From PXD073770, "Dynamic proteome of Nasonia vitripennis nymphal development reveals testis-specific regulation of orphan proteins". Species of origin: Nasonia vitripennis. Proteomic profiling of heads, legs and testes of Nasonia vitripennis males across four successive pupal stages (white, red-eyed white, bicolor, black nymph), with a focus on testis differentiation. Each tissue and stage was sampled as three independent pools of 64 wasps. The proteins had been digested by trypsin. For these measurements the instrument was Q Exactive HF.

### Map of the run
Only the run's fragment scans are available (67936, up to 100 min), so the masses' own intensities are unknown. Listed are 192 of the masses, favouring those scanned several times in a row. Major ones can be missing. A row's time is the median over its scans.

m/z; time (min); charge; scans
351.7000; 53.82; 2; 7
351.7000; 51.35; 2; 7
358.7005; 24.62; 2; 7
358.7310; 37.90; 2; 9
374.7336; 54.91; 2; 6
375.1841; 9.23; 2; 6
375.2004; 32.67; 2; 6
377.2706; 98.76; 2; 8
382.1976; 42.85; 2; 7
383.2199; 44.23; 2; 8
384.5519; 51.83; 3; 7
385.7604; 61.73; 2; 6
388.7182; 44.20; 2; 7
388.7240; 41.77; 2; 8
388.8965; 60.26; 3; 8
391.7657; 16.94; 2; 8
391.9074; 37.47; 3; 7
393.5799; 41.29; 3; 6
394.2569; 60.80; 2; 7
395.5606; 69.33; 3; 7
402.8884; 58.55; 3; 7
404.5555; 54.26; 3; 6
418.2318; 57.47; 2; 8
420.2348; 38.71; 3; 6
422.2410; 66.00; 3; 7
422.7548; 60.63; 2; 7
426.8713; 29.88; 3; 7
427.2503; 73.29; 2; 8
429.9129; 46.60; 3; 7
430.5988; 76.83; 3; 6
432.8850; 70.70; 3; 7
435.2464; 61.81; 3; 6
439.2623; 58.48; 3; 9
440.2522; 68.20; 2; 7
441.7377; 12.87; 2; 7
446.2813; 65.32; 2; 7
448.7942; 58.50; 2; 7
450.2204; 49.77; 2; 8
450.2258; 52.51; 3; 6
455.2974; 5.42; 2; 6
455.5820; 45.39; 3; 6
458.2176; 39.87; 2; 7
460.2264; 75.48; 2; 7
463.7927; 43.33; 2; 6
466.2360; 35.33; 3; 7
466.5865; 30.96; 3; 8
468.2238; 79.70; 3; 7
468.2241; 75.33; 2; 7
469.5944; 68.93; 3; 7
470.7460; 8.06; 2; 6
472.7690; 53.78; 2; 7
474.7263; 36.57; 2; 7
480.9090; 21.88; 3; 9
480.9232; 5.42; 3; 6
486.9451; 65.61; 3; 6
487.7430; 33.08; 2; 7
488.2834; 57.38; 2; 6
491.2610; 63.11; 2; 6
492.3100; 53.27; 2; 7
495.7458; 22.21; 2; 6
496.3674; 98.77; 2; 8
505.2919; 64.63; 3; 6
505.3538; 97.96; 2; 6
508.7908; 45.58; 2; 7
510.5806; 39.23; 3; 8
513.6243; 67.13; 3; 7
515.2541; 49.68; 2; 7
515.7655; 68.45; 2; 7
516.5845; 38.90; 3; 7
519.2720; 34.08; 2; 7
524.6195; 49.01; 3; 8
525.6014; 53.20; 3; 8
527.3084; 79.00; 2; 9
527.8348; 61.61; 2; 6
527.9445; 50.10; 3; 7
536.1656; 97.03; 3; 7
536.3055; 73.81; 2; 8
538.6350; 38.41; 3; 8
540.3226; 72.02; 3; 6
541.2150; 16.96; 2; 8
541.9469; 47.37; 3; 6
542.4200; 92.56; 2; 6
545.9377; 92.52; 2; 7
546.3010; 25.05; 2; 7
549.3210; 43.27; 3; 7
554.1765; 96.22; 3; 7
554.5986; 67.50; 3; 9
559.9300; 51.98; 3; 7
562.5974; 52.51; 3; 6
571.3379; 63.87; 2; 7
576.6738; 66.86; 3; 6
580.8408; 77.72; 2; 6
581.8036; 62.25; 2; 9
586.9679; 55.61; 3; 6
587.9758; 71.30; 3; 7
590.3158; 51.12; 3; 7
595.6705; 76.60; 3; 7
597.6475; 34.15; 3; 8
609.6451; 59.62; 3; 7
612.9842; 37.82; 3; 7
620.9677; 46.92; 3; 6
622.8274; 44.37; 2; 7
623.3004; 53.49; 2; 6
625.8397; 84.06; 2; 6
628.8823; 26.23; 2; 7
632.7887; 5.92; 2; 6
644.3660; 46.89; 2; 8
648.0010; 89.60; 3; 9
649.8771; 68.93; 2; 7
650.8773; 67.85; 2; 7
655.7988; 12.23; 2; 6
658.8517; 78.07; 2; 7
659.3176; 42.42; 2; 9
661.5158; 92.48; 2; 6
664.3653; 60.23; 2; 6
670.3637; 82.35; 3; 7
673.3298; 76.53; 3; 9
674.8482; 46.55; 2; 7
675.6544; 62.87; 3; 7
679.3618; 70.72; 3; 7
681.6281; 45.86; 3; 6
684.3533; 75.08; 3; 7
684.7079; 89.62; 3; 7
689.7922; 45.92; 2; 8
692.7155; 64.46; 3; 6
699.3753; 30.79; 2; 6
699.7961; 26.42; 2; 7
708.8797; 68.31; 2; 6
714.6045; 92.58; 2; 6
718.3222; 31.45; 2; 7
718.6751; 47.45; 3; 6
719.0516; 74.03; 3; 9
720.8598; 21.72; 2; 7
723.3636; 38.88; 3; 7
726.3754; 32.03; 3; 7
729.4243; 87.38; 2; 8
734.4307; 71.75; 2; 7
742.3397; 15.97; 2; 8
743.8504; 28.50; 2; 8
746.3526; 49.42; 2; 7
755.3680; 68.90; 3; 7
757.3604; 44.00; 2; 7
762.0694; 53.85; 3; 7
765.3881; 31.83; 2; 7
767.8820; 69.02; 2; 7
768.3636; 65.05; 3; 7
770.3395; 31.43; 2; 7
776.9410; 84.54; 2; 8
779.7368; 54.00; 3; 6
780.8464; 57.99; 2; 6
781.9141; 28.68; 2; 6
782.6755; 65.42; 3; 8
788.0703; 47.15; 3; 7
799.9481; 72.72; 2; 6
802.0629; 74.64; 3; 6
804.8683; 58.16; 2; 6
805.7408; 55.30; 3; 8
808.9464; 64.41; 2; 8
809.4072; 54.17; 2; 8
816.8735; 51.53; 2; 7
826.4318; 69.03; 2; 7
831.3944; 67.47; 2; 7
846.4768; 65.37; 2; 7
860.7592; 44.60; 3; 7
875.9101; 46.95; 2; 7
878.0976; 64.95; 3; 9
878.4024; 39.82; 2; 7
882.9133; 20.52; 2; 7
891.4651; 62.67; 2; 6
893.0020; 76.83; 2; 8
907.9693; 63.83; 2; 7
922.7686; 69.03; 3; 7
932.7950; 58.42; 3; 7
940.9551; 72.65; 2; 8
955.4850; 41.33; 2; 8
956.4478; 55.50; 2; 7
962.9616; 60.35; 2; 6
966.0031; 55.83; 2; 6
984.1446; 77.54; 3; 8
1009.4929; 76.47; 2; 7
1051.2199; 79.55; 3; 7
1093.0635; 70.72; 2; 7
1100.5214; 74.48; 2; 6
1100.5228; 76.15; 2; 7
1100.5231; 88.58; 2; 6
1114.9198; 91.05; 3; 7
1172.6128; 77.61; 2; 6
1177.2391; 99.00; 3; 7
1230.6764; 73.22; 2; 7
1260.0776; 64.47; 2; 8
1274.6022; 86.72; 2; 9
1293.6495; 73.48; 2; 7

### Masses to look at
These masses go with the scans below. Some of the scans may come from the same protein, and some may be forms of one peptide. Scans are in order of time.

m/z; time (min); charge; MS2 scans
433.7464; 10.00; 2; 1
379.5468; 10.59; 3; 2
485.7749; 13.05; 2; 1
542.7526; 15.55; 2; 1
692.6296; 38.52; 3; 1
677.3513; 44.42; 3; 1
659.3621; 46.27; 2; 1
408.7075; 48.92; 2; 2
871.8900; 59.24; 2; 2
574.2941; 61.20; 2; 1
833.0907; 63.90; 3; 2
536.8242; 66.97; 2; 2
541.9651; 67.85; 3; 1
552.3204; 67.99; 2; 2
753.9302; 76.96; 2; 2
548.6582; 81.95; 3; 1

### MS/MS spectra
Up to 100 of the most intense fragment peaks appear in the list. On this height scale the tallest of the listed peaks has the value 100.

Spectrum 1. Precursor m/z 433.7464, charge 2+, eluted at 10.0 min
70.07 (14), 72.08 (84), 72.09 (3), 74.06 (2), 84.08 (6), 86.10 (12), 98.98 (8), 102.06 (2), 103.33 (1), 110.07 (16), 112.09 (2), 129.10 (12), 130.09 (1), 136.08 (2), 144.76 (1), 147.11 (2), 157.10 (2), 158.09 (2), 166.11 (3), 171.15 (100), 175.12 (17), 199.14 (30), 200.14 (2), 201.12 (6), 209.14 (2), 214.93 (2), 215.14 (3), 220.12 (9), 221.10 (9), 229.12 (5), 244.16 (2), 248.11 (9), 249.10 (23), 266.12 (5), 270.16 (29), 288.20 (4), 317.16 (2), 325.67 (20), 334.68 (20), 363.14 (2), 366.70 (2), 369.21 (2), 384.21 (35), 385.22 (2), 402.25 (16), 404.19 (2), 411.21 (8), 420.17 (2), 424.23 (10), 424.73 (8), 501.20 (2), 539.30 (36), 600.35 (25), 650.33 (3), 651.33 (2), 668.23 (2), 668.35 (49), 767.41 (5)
Peptide: VVEHNIR - 0.99
From: PCI domain-containing protein (100115111, A0A7M7G9N7)
Fragment matches: imm(V) 72.08 | imm(L/I) 86.10 | imm(E) 102.06 | imm(H) 110.07 | imm(R-NH3) 112.09 | y1-NH3 158.09 | a2 171.15 | y1 175.12 | b2 199.14 | internal VE-CO 201.12 | internal VE 229.12 | y4++ 270.16 | y2 288.20 | y5-H2O++ 325.67 | y5++ 334.68 | y6++ 384.21 | y3-NH3 385.22 | y3 402.25 | y4 539.30 | y5-H2O 650.33 | y5 668.35 | y6 767.41

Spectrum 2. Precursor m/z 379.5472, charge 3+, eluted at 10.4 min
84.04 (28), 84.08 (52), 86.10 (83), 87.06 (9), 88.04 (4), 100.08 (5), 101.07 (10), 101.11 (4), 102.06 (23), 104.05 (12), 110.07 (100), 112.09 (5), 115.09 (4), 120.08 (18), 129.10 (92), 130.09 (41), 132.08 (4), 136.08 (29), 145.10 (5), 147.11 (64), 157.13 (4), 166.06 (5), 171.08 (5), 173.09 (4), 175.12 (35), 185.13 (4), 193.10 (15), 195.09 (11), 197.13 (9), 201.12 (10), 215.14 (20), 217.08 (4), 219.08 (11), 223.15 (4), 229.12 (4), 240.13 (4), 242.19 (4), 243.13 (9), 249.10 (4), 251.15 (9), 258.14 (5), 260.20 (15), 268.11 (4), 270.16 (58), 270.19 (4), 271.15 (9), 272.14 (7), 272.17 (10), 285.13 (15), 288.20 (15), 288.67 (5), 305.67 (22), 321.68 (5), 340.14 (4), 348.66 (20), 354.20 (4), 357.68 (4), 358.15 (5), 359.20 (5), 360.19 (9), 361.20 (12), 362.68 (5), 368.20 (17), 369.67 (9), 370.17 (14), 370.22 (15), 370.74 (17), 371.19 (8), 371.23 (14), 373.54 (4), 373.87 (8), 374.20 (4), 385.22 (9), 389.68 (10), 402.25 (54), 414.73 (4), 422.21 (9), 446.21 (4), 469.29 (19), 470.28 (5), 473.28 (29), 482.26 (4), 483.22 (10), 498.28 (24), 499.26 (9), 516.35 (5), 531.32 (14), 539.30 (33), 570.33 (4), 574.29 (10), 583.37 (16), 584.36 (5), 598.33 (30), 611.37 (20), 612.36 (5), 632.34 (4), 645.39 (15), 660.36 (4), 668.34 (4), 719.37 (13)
Compared with scan 1, the neutral mass is about 270.14 Da heavier. Recurring here: that scan's y1, y2, y3, y4 and y4++. Moved by the same mass: scan 1's b2 to 469.29 (b4 here).
Peptide: NRVVEHNIR - 0.99
From: PCI domain-containing protein (100115111, A0A7M7G9N7)
Fragment matches: imm(E-H2O) 84.04 | imm(L/I) 86.10 | a1 87.06 | imm(E) 102.06 | imm(H) 110.07 | imm(R-NH3) 112.09 | y1 175.12 | y4++ 270.16 | b2 271.15 | y2 288.20 | b6-H2O++ 359.20 | b6++ 368.20 | b3 370.22 | precursor-H2O+++ 373.54 | precursor-NH3+++ 373.87 | y3-NH3 385.22 | y3 402.25 | b4 469.29 | y4 539.30 | a5 570.33 | b5 598.33

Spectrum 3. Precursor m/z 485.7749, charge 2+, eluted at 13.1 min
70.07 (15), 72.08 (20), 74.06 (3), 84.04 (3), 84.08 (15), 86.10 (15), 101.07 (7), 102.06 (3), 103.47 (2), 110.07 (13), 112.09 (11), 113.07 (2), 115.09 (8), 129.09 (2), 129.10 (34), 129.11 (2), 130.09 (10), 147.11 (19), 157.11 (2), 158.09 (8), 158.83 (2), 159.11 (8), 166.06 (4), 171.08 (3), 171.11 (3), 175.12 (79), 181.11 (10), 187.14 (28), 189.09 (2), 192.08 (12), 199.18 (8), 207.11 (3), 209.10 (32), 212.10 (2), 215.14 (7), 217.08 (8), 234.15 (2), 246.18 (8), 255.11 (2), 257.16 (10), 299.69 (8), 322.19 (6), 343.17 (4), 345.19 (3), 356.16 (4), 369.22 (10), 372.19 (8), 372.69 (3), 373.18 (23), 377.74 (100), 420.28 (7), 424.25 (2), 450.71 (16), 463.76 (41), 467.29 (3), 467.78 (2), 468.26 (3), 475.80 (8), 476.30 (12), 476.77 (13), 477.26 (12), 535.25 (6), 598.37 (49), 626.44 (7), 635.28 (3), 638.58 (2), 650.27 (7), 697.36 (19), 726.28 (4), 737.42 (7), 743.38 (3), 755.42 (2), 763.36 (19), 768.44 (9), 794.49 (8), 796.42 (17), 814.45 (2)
Peptide: TDRPAGVVR - 0.95
From: PCI domain-containing protein (100115111, A0A7M7G9N7)
Fragment matches: imm(P) 70.07 | imm(V) 72.08 | a1 74.06 | imm(R-NH3) 112.09 | imm(R) 129.11 | y1-H2O 157.11 | y1-NH3 158.09 | y1 175.12 | a2 189.09 | b2 217.08 | y2-NH3 257.16 | y6++ 299.69 | a3 345.19 | b3-NH3 356.16 | y7-NH3++ 369.22 | b3 373.18 | y7++ 377.74 | precursor-H2O++ 476.77 | precursor-NH3++ 477.26 | y6 598.37 | b7 697.36 | a8 768.44 | b8 796.42

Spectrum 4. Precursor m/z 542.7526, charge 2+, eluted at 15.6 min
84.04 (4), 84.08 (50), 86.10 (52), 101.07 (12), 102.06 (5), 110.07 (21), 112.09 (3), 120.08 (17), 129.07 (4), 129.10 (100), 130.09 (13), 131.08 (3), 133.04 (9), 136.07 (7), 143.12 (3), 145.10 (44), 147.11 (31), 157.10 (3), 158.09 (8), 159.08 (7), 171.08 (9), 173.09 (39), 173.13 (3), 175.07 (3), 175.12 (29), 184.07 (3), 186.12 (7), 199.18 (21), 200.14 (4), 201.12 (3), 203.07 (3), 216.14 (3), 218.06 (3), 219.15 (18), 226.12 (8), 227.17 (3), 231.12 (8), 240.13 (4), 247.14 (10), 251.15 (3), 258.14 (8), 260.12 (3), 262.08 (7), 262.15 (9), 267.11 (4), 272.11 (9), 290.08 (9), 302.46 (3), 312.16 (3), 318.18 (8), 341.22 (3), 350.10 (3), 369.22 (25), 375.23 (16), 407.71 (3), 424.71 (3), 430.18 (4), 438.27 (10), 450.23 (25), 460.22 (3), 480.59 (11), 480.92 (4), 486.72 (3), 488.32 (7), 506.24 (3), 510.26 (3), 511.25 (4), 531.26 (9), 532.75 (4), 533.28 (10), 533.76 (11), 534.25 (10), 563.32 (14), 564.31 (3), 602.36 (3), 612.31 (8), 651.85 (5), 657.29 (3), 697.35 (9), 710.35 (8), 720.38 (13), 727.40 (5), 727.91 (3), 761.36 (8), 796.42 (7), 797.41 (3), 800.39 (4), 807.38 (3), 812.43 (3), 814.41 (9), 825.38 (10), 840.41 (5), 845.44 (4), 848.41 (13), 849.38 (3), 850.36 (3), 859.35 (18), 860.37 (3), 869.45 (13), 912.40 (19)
Peptide: TASDM(+15.99)ISTSR - 0.99
From: PCI domain-containing protein (100115111, A0A7M7G9N7)
Fragment matches: imm(L/I) 86.10 | imm(R-NH3) 112.09 | a2 145.10 | y1-NH3 158.09 | b2 173.09 | y1 175.12 | b3 260.12 | y2 262.15 | internal SDM(+15.99) 350.10 | y4 450.23 | y5 563.32 | y6 710.35 | y7 825.38 | y8-CH4SO 848.41 | y8 912.40

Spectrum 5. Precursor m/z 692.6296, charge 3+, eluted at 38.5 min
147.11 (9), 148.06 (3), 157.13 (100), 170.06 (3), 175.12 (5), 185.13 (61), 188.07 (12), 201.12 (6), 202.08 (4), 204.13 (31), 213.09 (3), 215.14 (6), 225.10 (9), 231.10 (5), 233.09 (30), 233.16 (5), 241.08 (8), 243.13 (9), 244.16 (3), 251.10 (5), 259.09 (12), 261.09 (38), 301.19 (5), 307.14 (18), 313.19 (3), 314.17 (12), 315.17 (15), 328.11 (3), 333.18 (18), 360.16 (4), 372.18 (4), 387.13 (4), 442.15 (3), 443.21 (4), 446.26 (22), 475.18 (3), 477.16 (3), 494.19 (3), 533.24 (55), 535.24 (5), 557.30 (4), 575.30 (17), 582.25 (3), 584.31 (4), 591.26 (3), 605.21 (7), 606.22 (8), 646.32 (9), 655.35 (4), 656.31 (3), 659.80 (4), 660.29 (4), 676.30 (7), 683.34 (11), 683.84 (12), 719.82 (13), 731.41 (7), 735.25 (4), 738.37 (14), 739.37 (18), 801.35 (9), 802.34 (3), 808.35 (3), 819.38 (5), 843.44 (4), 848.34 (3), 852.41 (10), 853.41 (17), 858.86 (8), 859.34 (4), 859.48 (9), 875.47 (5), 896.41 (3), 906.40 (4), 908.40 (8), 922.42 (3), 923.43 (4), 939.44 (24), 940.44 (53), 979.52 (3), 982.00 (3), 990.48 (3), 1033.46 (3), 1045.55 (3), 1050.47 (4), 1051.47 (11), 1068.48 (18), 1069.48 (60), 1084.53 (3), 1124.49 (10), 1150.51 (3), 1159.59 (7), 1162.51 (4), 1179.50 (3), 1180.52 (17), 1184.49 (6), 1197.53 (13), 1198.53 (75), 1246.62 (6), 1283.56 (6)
Peptide: MEVDYSSNC(+57.02)DTKIPEC(+57.02)K - 0.99
From: PCI domain-containing protein (100115111, A0A7M7G9N7)
Fragment matches: y1 147.11 | a2 233.09 | b2 261.09 | y2 307.14 | b3 360.16 | b4 475.18 | y4 533.24 | y5 646.32 | y11++ 676.30 | y12++ 719.82 | y13++ 801.35 | y14++ 858.86 | y7 875.47 | y15++ 908.40 | y8 990.48 | y9 1150.51
Another precursor seems to contribute: ALEESNYELEGK, 2+, precursor 691.33. Ions: b2 185.13 | y2 204.13 | b3 314.17 | y3 333.18 | b4 443.21 | y4 446.26 | y5 575.30 | y6 738.37 | y7 852.41 | y8 939.44 | y9 1068.48 | y10 1197.53

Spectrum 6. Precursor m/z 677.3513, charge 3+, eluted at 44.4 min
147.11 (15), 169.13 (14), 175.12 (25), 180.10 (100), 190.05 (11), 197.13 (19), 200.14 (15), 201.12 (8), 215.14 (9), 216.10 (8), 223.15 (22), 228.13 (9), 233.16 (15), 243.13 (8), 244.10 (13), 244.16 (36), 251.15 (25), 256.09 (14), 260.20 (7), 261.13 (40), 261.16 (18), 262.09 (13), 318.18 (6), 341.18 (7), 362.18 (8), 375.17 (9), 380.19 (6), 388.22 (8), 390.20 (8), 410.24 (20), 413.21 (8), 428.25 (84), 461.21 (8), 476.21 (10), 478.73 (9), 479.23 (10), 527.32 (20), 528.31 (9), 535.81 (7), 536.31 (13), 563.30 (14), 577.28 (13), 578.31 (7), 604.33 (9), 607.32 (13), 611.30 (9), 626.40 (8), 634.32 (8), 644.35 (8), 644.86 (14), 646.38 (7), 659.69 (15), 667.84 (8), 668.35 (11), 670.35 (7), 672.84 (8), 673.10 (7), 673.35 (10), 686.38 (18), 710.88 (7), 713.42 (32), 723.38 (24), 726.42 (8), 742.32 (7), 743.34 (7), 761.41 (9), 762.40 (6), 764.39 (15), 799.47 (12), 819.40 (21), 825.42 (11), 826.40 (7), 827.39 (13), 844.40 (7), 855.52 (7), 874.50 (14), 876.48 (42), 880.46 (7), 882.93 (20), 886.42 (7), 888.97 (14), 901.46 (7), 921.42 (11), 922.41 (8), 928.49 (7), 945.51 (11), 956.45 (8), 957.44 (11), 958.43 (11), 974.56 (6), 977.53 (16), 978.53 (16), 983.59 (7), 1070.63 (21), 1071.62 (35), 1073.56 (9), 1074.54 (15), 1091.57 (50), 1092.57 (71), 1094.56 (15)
Peptide: RKENPEAAEQIDQFINK - 0.90
From: Zinc finger protein ZPR1 (100115924, A0A7M7LRH4)
Fragment matches: y1 147.11 | y2 261.16 | b7++ 413.21 | b10++ 577.28 | y6 764.39 | b7 825.42
Another precursor seems to contribute: IM(+15.99)NTYSVVPSPK, 2+, precursor 676.35. Ions: y2 244.16 | b2 261.13 | b3 375.17 | y4 428.25 | b4 476.21 | y5 527.32 | y7 713.42 | y8 876.48 | y9 977.53 | y10 1091.57

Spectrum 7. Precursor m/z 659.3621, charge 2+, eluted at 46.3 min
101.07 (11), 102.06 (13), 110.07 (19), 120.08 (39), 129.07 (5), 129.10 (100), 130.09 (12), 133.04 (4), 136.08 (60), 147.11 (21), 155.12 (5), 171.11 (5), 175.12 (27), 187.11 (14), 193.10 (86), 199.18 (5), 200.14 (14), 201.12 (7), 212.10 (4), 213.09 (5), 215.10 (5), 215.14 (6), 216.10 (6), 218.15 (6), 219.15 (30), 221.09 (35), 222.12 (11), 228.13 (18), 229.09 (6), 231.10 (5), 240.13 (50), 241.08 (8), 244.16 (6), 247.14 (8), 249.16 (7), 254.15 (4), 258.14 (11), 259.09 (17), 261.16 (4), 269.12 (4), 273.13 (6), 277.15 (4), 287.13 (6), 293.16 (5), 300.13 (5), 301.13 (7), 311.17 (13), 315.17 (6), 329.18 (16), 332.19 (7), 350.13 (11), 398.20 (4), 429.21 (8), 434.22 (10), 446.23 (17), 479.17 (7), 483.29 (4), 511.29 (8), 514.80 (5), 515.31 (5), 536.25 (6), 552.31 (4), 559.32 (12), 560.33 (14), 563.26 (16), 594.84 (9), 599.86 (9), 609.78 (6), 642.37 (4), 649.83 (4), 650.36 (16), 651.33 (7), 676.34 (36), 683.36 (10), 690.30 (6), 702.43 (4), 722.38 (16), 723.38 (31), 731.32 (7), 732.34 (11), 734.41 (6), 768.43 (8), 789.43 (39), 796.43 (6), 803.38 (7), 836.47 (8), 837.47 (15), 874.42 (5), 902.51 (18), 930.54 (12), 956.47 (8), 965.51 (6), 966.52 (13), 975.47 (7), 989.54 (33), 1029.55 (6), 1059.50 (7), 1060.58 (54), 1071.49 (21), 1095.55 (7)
Peptide: EKASLILEQMR - 0.99
From: PCI domain-containing protein (100115111, A0A7M7G9N7)
Fragment matches: imm(Q) 101.07 | a1 102.06 | y1 175.12 | b2-H2O 240.13 | b2 258.14 | b3-H2O 311.17 | b3 329.18 | b4-H2O 398.20 | y3 434.22 | b5-H2O 511.29 | y4 563.26 | y10++ 594.84 | precursor-H2O++ 650.36 | y5 676.34 | y6 789.43 | y7 902.51 | y8 989.54 | y9 1060.58
Another precursor seems to contribute: VFDC(+57.02)IMNYKK, 2+, precursor 659.32. Ions: y1 147.11 | b2 247.14 | y4 552.31 | y5 683.36 | y6 796.43 | y7 956.47 | y8 1071.49

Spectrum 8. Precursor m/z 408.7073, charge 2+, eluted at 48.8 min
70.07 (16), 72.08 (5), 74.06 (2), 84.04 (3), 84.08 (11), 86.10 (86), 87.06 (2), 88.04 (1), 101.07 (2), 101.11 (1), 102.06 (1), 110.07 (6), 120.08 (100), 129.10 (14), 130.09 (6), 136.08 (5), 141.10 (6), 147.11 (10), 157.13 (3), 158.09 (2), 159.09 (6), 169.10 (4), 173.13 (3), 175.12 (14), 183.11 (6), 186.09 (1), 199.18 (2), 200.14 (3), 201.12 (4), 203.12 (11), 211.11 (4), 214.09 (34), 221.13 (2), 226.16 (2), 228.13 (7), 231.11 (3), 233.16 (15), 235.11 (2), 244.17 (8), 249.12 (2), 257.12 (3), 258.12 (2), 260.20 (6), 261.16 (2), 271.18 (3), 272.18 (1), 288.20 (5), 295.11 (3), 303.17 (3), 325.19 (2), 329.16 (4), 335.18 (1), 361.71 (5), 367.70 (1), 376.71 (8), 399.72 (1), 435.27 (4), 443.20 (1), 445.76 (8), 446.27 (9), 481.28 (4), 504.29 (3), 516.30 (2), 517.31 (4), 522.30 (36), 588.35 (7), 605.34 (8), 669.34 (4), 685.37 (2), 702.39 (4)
Peptide: unassigned

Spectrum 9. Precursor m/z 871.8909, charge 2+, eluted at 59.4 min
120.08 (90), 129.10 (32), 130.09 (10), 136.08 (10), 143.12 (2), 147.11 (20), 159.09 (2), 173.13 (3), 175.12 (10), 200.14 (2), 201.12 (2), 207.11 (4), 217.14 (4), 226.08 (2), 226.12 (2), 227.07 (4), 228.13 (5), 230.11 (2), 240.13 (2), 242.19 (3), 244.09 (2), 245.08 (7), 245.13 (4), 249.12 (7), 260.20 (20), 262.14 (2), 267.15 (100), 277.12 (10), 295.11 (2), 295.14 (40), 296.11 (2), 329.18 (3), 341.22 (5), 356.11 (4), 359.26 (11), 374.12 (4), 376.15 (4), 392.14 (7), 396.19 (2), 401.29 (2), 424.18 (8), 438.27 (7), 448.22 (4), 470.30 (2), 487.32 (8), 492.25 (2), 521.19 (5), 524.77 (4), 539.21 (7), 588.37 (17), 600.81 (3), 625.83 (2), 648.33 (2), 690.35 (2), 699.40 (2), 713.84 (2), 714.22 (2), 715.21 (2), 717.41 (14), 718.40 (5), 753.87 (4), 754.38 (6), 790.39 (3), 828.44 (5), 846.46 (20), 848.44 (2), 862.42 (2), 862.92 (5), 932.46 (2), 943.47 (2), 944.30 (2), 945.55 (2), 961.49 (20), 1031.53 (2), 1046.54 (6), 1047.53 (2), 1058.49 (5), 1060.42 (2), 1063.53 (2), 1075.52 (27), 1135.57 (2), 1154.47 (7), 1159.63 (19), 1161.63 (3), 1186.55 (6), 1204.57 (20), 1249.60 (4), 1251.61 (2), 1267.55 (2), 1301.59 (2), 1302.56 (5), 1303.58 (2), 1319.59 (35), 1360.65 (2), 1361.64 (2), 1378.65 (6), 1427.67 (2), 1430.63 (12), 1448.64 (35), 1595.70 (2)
Peptide: FFEDENDEETQVLK - 0.99
From: PCI domain-containing protein (100115111, A0A7M7G9N7)
Fragment matches: imm(F) 120.08 | y1-H2O 129.10 | y1-NH3 130.09 | y1 147.11 | internal QV-CO 200.14 | internal EN-H2O 226.08 | internal ED-H2O 227.07 | internal QV 228.13 | internal TQ 230.11 | y2-H2O 242.19 | internal EN 244.09 | internal ED 245.08 | internal FE-CO 249.12 | y2 260.20 | a2 267.15 | internal FE 277.12 | b2 295.14 | internal TQV 329.18 | internal QVL 341.22 | internal EDE-H2O 356.11 | y3 359.26 | internal EDE 374.12 | internal FED 392.14 | a3 396.19 | b3 424.18 | y4-NH3 470.30 | y4 487.32 | internal FEDE 521.19 | b4 539.21 | y5 588.37 | y6-H2O 699.40 | y6 717.41 | y7-H2O 828.44 | y7 846.46 | y8-H2O 943.47 | y8 961.49 | y9-NH3 1058.49 | y9 1075.52 | y10-H2O 1186.55 | y10 1204.57 | y11-H2O 1301.59 | y11-NH3 1302.56 | y11 1319.59 | y12-H2O 1430.63 | y12 1448.64 | y13 1595.70
Another precursor seems to contribute: AYKEDASSLQSLWDK, 2+, precursor 870.93. Ions: y2 262.14 | y3 448.22 | b4 492.25 | y5 648.33 | y11 1249.60 | y12 1378.65

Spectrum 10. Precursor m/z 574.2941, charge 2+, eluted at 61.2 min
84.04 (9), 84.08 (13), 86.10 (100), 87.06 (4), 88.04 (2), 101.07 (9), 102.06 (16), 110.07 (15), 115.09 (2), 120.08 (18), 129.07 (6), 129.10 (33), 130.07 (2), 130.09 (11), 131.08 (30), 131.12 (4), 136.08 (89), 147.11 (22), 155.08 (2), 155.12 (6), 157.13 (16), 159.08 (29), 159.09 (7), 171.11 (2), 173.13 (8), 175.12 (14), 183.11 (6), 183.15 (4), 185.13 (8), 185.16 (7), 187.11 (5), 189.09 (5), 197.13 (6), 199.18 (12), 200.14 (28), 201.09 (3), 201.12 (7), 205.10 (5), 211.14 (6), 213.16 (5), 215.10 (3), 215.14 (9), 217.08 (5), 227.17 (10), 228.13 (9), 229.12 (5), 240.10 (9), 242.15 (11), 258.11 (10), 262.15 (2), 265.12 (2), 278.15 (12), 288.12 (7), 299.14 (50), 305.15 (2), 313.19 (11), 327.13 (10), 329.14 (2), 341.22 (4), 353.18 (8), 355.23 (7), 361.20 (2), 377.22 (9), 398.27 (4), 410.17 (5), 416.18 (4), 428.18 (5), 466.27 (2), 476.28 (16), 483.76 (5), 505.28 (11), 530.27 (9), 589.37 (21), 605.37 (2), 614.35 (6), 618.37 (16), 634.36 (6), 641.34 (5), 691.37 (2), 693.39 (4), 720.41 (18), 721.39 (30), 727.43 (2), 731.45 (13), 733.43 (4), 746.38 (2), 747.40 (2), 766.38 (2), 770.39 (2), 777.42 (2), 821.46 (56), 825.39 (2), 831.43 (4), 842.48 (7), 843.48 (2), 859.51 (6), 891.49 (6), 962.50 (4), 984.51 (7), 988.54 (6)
Peptide: YYTMITLSR - 0.99
From: PCI domain-containing protein (100115111, A0A7M7G9N7)
Fragment matches: imm(L/I) 86.10 | imm(Y) 136.08 | y1 175.12 | y2 262.15 | a2 299.14 | b2 327.13 | b3-H2O 410.17 | b3 428.18 | y4 476.28 | y8-H2O++ 483.76 | y5 589.37 | y6 720.41 | y7 821.46 | y8 984.51

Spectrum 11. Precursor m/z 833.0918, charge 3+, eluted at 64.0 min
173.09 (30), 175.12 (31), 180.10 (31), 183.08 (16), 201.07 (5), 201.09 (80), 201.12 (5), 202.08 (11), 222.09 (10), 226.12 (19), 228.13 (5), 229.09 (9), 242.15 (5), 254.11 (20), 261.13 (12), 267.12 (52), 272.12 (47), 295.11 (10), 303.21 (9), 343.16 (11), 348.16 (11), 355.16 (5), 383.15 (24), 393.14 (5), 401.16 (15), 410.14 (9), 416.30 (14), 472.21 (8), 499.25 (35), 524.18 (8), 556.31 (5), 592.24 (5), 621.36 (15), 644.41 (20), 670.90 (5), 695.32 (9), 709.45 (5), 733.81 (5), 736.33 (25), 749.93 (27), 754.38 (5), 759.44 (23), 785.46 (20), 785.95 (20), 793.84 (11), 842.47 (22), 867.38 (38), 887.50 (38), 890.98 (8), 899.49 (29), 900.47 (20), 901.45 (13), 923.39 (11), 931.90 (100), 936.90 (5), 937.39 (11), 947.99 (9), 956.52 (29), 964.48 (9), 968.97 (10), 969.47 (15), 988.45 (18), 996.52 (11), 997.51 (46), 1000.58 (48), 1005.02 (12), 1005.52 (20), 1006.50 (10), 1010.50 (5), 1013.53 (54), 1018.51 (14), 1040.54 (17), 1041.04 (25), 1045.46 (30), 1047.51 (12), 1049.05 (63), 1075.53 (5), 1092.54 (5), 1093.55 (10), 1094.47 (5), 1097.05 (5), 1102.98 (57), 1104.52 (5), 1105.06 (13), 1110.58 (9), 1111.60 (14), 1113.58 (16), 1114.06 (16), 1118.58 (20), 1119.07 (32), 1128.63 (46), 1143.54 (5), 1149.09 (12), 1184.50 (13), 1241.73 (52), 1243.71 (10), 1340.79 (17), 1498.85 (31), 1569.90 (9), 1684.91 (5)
Peptide: LM(+15.99)SLVNNTTHLIHQEEMLASAK with an M+1 precursor - 0.45
From: PCI domain-containing protein (100115111, A0A7M7G9N7), if the peptide is right
Fragment matches: y4-NH3++ 180.10 | y2-NH3 201.12 | b2 261.13 | b3 348.16 | y18++ 1018.51 | y10 1143.54

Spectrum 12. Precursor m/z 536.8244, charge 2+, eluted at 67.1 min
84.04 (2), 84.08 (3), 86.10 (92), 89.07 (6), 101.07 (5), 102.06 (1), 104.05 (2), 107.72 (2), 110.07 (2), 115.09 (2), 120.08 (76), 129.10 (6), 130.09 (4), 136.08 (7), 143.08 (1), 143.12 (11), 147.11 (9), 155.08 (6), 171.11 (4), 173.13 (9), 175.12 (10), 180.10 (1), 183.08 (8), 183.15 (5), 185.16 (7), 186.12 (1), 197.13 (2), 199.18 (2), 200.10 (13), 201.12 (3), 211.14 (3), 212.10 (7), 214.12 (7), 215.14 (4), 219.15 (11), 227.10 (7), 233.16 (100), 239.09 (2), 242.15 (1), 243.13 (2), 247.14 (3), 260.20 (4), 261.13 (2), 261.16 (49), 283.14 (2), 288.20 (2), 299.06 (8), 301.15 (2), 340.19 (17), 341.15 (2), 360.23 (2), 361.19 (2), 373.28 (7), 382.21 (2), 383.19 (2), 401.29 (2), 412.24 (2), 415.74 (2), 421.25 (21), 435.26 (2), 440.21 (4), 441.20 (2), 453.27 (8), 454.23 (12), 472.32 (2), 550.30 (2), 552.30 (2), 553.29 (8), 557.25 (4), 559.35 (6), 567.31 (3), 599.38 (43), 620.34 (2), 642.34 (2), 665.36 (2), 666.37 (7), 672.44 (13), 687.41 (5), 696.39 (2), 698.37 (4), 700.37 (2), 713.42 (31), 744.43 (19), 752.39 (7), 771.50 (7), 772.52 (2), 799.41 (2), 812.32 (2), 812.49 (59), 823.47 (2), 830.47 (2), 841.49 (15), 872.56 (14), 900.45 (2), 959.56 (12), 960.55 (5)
Peptide: LFVNPELIK - 0.99
From: PCI domain-containing protein (100115111, A0A7M7G9N7)
Fragment matches: imm(E-H2O) 84.04 | imm(K-NH3) 84.08 | imm(L/I) 86.10 | imm(E) 102.06 | imm(F) 120.08 | y1-H2O 129.10 | y1-NH3 130.09 | y1 147.11 | internal VN-CO 186.12 | internal NP 212.10 | internal VN 214.12 | internal EL-CO 215.14 | internal FV-CO 219.15 | internal PE 227.10 | a2 233.16 | internal EL 243.13 | internal FV 247.14 | y2 260.20 | b2 261.16 | internal PEL 340.19 | internal NPE 341.15 | b3 360.23 | internal FVN 361.19 | y3 373.28 | internal VNPE 440.21 | internal PELI 453.27 | internal NPEL 454.23 | y5 599.38 | y6-NH3 696.39 | y6 713.42 | y7 812.49 | y8 959.56

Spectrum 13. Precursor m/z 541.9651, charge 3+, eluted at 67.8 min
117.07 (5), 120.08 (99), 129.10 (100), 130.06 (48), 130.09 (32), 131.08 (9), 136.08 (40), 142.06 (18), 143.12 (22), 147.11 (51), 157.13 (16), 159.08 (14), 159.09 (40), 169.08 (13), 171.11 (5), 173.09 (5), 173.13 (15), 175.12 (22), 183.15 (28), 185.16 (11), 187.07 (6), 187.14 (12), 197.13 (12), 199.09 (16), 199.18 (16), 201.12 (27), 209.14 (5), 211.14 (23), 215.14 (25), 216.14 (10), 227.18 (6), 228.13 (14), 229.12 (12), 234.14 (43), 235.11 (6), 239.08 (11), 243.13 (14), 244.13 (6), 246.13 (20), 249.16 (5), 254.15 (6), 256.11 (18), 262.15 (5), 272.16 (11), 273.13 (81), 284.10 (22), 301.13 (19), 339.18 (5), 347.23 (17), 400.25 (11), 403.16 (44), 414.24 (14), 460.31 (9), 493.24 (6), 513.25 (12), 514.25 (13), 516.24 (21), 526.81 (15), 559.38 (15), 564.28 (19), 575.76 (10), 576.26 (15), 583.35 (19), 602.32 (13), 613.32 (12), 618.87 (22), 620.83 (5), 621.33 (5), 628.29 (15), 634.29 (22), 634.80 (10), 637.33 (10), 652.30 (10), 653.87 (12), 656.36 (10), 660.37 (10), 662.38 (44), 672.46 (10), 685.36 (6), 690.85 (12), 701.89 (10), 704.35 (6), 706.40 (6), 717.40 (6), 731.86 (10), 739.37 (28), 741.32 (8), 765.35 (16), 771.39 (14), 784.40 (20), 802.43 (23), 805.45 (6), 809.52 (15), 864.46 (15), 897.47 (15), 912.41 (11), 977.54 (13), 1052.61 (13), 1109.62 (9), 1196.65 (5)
Peptide: NWSALNEHIVLLSK - 0.99
From: PCI domain-containing protein (100115111, A0A7M7G9N7)
Fragment matches: y1-H2O 129.10 | y1-NH3 130.09 | y1 147.11 | imm(W) 159.09 | y2-H2O 216.14 | y2 234.14 | internal SAL-H2O 254.15 | internal SAL 272.16 | a2 273.13 | b2-NH3 284.10 | b2 301.13 | y3 347.23 | y4 460.31 | y9++ 526.81 | y5 559.38 | y10++ 583.35 | y11++ 618.87 | y12-NH3++ 653.87 | y12++ 662.38 | y6 672.46 | y7 809.52 | y9 1052.61

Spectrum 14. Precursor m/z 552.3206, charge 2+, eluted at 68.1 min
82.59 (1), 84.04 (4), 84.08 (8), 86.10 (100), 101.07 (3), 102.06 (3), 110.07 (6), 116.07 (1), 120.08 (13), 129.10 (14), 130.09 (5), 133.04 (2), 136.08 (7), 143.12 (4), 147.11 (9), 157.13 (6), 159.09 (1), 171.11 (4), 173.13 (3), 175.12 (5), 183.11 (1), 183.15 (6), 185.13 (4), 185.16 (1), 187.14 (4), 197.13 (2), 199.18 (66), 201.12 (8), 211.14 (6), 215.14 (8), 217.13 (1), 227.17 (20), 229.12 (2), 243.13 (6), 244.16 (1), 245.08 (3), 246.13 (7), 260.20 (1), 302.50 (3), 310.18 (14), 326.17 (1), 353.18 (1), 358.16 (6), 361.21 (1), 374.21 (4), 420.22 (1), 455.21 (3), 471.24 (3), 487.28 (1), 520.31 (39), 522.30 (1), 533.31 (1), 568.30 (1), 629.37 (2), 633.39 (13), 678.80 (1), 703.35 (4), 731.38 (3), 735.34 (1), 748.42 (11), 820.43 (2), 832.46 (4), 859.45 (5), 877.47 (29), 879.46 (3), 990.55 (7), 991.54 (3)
Peptide: LLEDIPIYK - 0.99
From: PCI domain-containing protein (100115111, A0A7M7G9N7)
Fragment matches: imm(E-H2O) 84.04 | imm(K-NH3) 84.08 | imm(L/I) 86.10 | imm(E) 102.06 | y1-H2O 129.10 | y1-NH3 130.09 | imm(Y) 136.08 | y1 147.11 | internal IP-CO 183.15 | a2 199.18 | internal IP 211.14 | internal LE-CO 215.14 | b2 227.17 | internal LE 243.13 | internal ED 245.08 | y2 310.18 | internal DIP 326.17 | internal LED 358.16 | internal PIY 374.21 | internal EDIP 455.21 | b4 471.24 | y4 520.31 | y5 633.39 | y6 748.42 | y7-H2O 859.45 | y7 877.47 | y8 990.55

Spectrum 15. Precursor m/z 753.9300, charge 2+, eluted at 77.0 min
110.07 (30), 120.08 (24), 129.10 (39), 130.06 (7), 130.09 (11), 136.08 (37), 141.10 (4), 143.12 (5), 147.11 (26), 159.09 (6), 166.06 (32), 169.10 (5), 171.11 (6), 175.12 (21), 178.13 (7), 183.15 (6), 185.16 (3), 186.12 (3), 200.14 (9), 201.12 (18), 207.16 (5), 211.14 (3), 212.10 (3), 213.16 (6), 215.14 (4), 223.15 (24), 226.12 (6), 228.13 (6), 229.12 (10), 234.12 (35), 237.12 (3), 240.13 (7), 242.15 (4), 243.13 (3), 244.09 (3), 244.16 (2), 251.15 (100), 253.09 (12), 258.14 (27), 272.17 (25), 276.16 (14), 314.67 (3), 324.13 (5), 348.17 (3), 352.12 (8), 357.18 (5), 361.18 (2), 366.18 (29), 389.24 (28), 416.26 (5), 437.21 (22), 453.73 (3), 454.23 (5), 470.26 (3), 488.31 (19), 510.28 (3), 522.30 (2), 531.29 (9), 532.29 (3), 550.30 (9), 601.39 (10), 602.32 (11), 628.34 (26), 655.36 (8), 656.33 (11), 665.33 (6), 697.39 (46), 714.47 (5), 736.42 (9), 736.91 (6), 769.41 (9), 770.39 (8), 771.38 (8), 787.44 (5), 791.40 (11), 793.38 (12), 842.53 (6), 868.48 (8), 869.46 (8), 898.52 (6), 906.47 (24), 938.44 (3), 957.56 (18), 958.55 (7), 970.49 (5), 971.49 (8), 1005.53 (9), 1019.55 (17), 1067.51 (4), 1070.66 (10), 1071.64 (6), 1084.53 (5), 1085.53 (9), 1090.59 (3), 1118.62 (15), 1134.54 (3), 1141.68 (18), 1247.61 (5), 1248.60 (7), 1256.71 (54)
Peptide: LHDALDQLLVLEK - 0.99
From: PCI domain-containing protein (100115111, A0A7M7G9N7)
Fragment matches: imm(H) 110.07 | y1-H2O 129.10 | y1-NH3 130.09 | y1 147.11 | internal LV-CO 185.16 | internal LD-CO 201.12 | internal LV 213.16 | internal LE-CO 215.14 | a2 223.15 | internal LD 229.12 | internal QL 242.15 | internal LE 243.13 | internal DQ 244.09 | b2 251.15 | internal HD 253.09 | y2-H2O 258.14 | y2 276.16 | internal HDA 324.13 | b3-H2O 348.17 | internal LDQ 357.18 | b3 366.18 | y3 389.24 | b4 437.21 | b8++ 453.73 | internal LDQL 470.26 | y4 488.31 | b9++ 510.28 | a5 522.30 | b5-H2O 532.29 | b5 550.30 | y5 601.39 | b6 665.33 | y12++ 697.39 | y6 714.47 | b7 793.38 | y7 842.53 | b8 906.47 | y8 957.56 | b9 1019.55 | b10 1118.62 | y10 1141.68 | y11 1256.71

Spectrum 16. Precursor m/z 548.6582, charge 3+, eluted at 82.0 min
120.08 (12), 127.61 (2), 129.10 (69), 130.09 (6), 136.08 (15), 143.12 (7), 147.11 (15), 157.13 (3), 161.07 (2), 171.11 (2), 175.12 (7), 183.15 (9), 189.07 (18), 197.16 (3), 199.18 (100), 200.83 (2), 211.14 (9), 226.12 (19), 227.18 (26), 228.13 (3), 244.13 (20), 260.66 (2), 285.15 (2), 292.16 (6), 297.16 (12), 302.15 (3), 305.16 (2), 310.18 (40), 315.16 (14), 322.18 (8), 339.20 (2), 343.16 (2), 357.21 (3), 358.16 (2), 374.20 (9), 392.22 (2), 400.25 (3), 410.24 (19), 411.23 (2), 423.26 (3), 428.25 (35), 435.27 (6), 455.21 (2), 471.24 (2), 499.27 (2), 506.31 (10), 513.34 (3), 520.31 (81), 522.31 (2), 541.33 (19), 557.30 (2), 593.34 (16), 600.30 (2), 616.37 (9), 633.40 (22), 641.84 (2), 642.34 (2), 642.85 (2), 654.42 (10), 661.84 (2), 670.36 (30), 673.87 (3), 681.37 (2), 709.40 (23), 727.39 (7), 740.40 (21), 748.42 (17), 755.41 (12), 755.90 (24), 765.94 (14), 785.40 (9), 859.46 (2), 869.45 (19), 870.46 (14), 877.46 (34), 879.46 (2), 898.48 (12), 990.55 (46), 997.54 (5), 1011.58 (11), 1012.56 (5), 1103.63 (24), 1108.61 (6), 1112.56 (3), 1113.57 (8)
Compared with scan 14, this peptide measures about 540.33 Da heavier. The peaks in common include that scan's b2, y1, y2, y4, y5, y6, y7 and y8.
Peptide: LLADKLLEDIPIYK - 0.99
From: PCI domain-containing protein (100115111, A0A7M7G9N7)
Fragment matches: y1-H2O 129.10 | y1-NH3 130.09 | imm(Y) 136.08 | y1 147.11 | internal IP-CO 183.15 | a2 199.18 | internal IP 211.14 | b2 227.18 | internal DK 244.13 | y4++ 260.66 | y2-H2O 292.16 | y2 310.18 | internal ADK 315.16 | internal DKL 357.21 | internal LED 358.16 | internal PIY 374.20 | y3 423.26 | internal LADK 428.25 | internal EDIP 455.21 | internal LLED 471.24 | a5 513.34 | y4 520.31 | b5 541.33 | y10++ 616.37 | y5 633.40 | b6 654.42 | y12++ 709.40 | y6 748.42 | y13++ 765.94 | y7-H2O 859.46 | y7 877.46 | y8 990.55 | y9 1103.63
Another precursor seems to contribute: MGIGGLDKEFSAIFR, 3+, precursor 547.62. Ions: y1 175.12 | b2 189.07 | b3 302.15 | y2 322.18 | y3 435.27 | y4 506.31 | y5 593.34 | y6 740.40 | y7 869.45

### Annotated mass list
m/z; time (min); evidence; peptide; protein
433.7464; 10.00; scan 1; VVEHNIR; PCI domain-containing protein (A0A7M7G9N7)
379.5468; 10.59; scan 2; NRVVEHNIR; PCI domain-containing protein (A0A7M7G9N7)
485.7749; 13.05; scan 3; TDRPAGVVR; PCI domain-containing protein (A0A7M7G9N7)
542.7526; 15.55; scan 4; TASDM(+15.99)ISTSR; PCI domain-containing protein (A0A7M7G9N7)
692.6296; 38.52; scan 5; MEVDYSSNC(+57.02)DTKIPEC(+57.02)K; PCI domain-containing protein (A0A7M7G9N7)
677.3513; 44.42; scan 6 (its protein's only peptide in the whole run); RKENPEAAEQIDQFINK; Zinc finger protein ZPR1 (A0A7M7LRH4) (rests on one peptide)
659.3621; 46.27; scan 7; EKASLILEQMR; PCI domain-containing protein (A0A7M7G9N7)
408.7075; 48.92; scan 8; unlabelled; -
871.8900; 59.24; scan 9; FFEDENDEETQVLK; PCI domain-containing protein (A0A7M7G9N7)
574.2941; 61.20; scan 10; YYTMITLSR; PCI domain-containing protein (A0A7M7G9N7)
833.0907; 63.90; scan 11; LM(+15.99)SLVNNTTHLIHQEEMLASAK with an M+1 precursor (only a guess); PCI domain-containing protein (A0A7M7G9N7), if the peptide is right
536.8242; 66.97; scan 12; LFVNPELIK; PCI domain-containing protein (A0A7M7G9N7)
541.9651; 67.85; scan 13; NWSALNEHIVLLSK; PCI domain-containing protein (A0A7M7G9N7)
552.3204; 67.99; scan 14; LLEDIPIYK; PCI domain-containing protein (A0A7M7G9N7)
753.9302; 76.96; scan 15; LHDALDQLLVLEK; PCI domain-containing protein (A0A7M7G9N7)
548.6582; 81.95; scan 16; LLADKLLEDIPIYK; PCI domain-containing protein (A0A7M7G9N7)

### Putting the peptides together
- Scans 1, 2, 3, 4, 5, 7, 9, 10, 12, 13, 14, 15 and 16: 13 peptides of PCI domain-containing protein (100115111, A0A7M7G9N7). These scans cover residues 15-31, 39-51, 55-64, 78-91, 180-190, 212-225, 292-305, 310-318, 352-360, 365-373 and 402-410 of its 453 residues. Scan 11 may belong here too.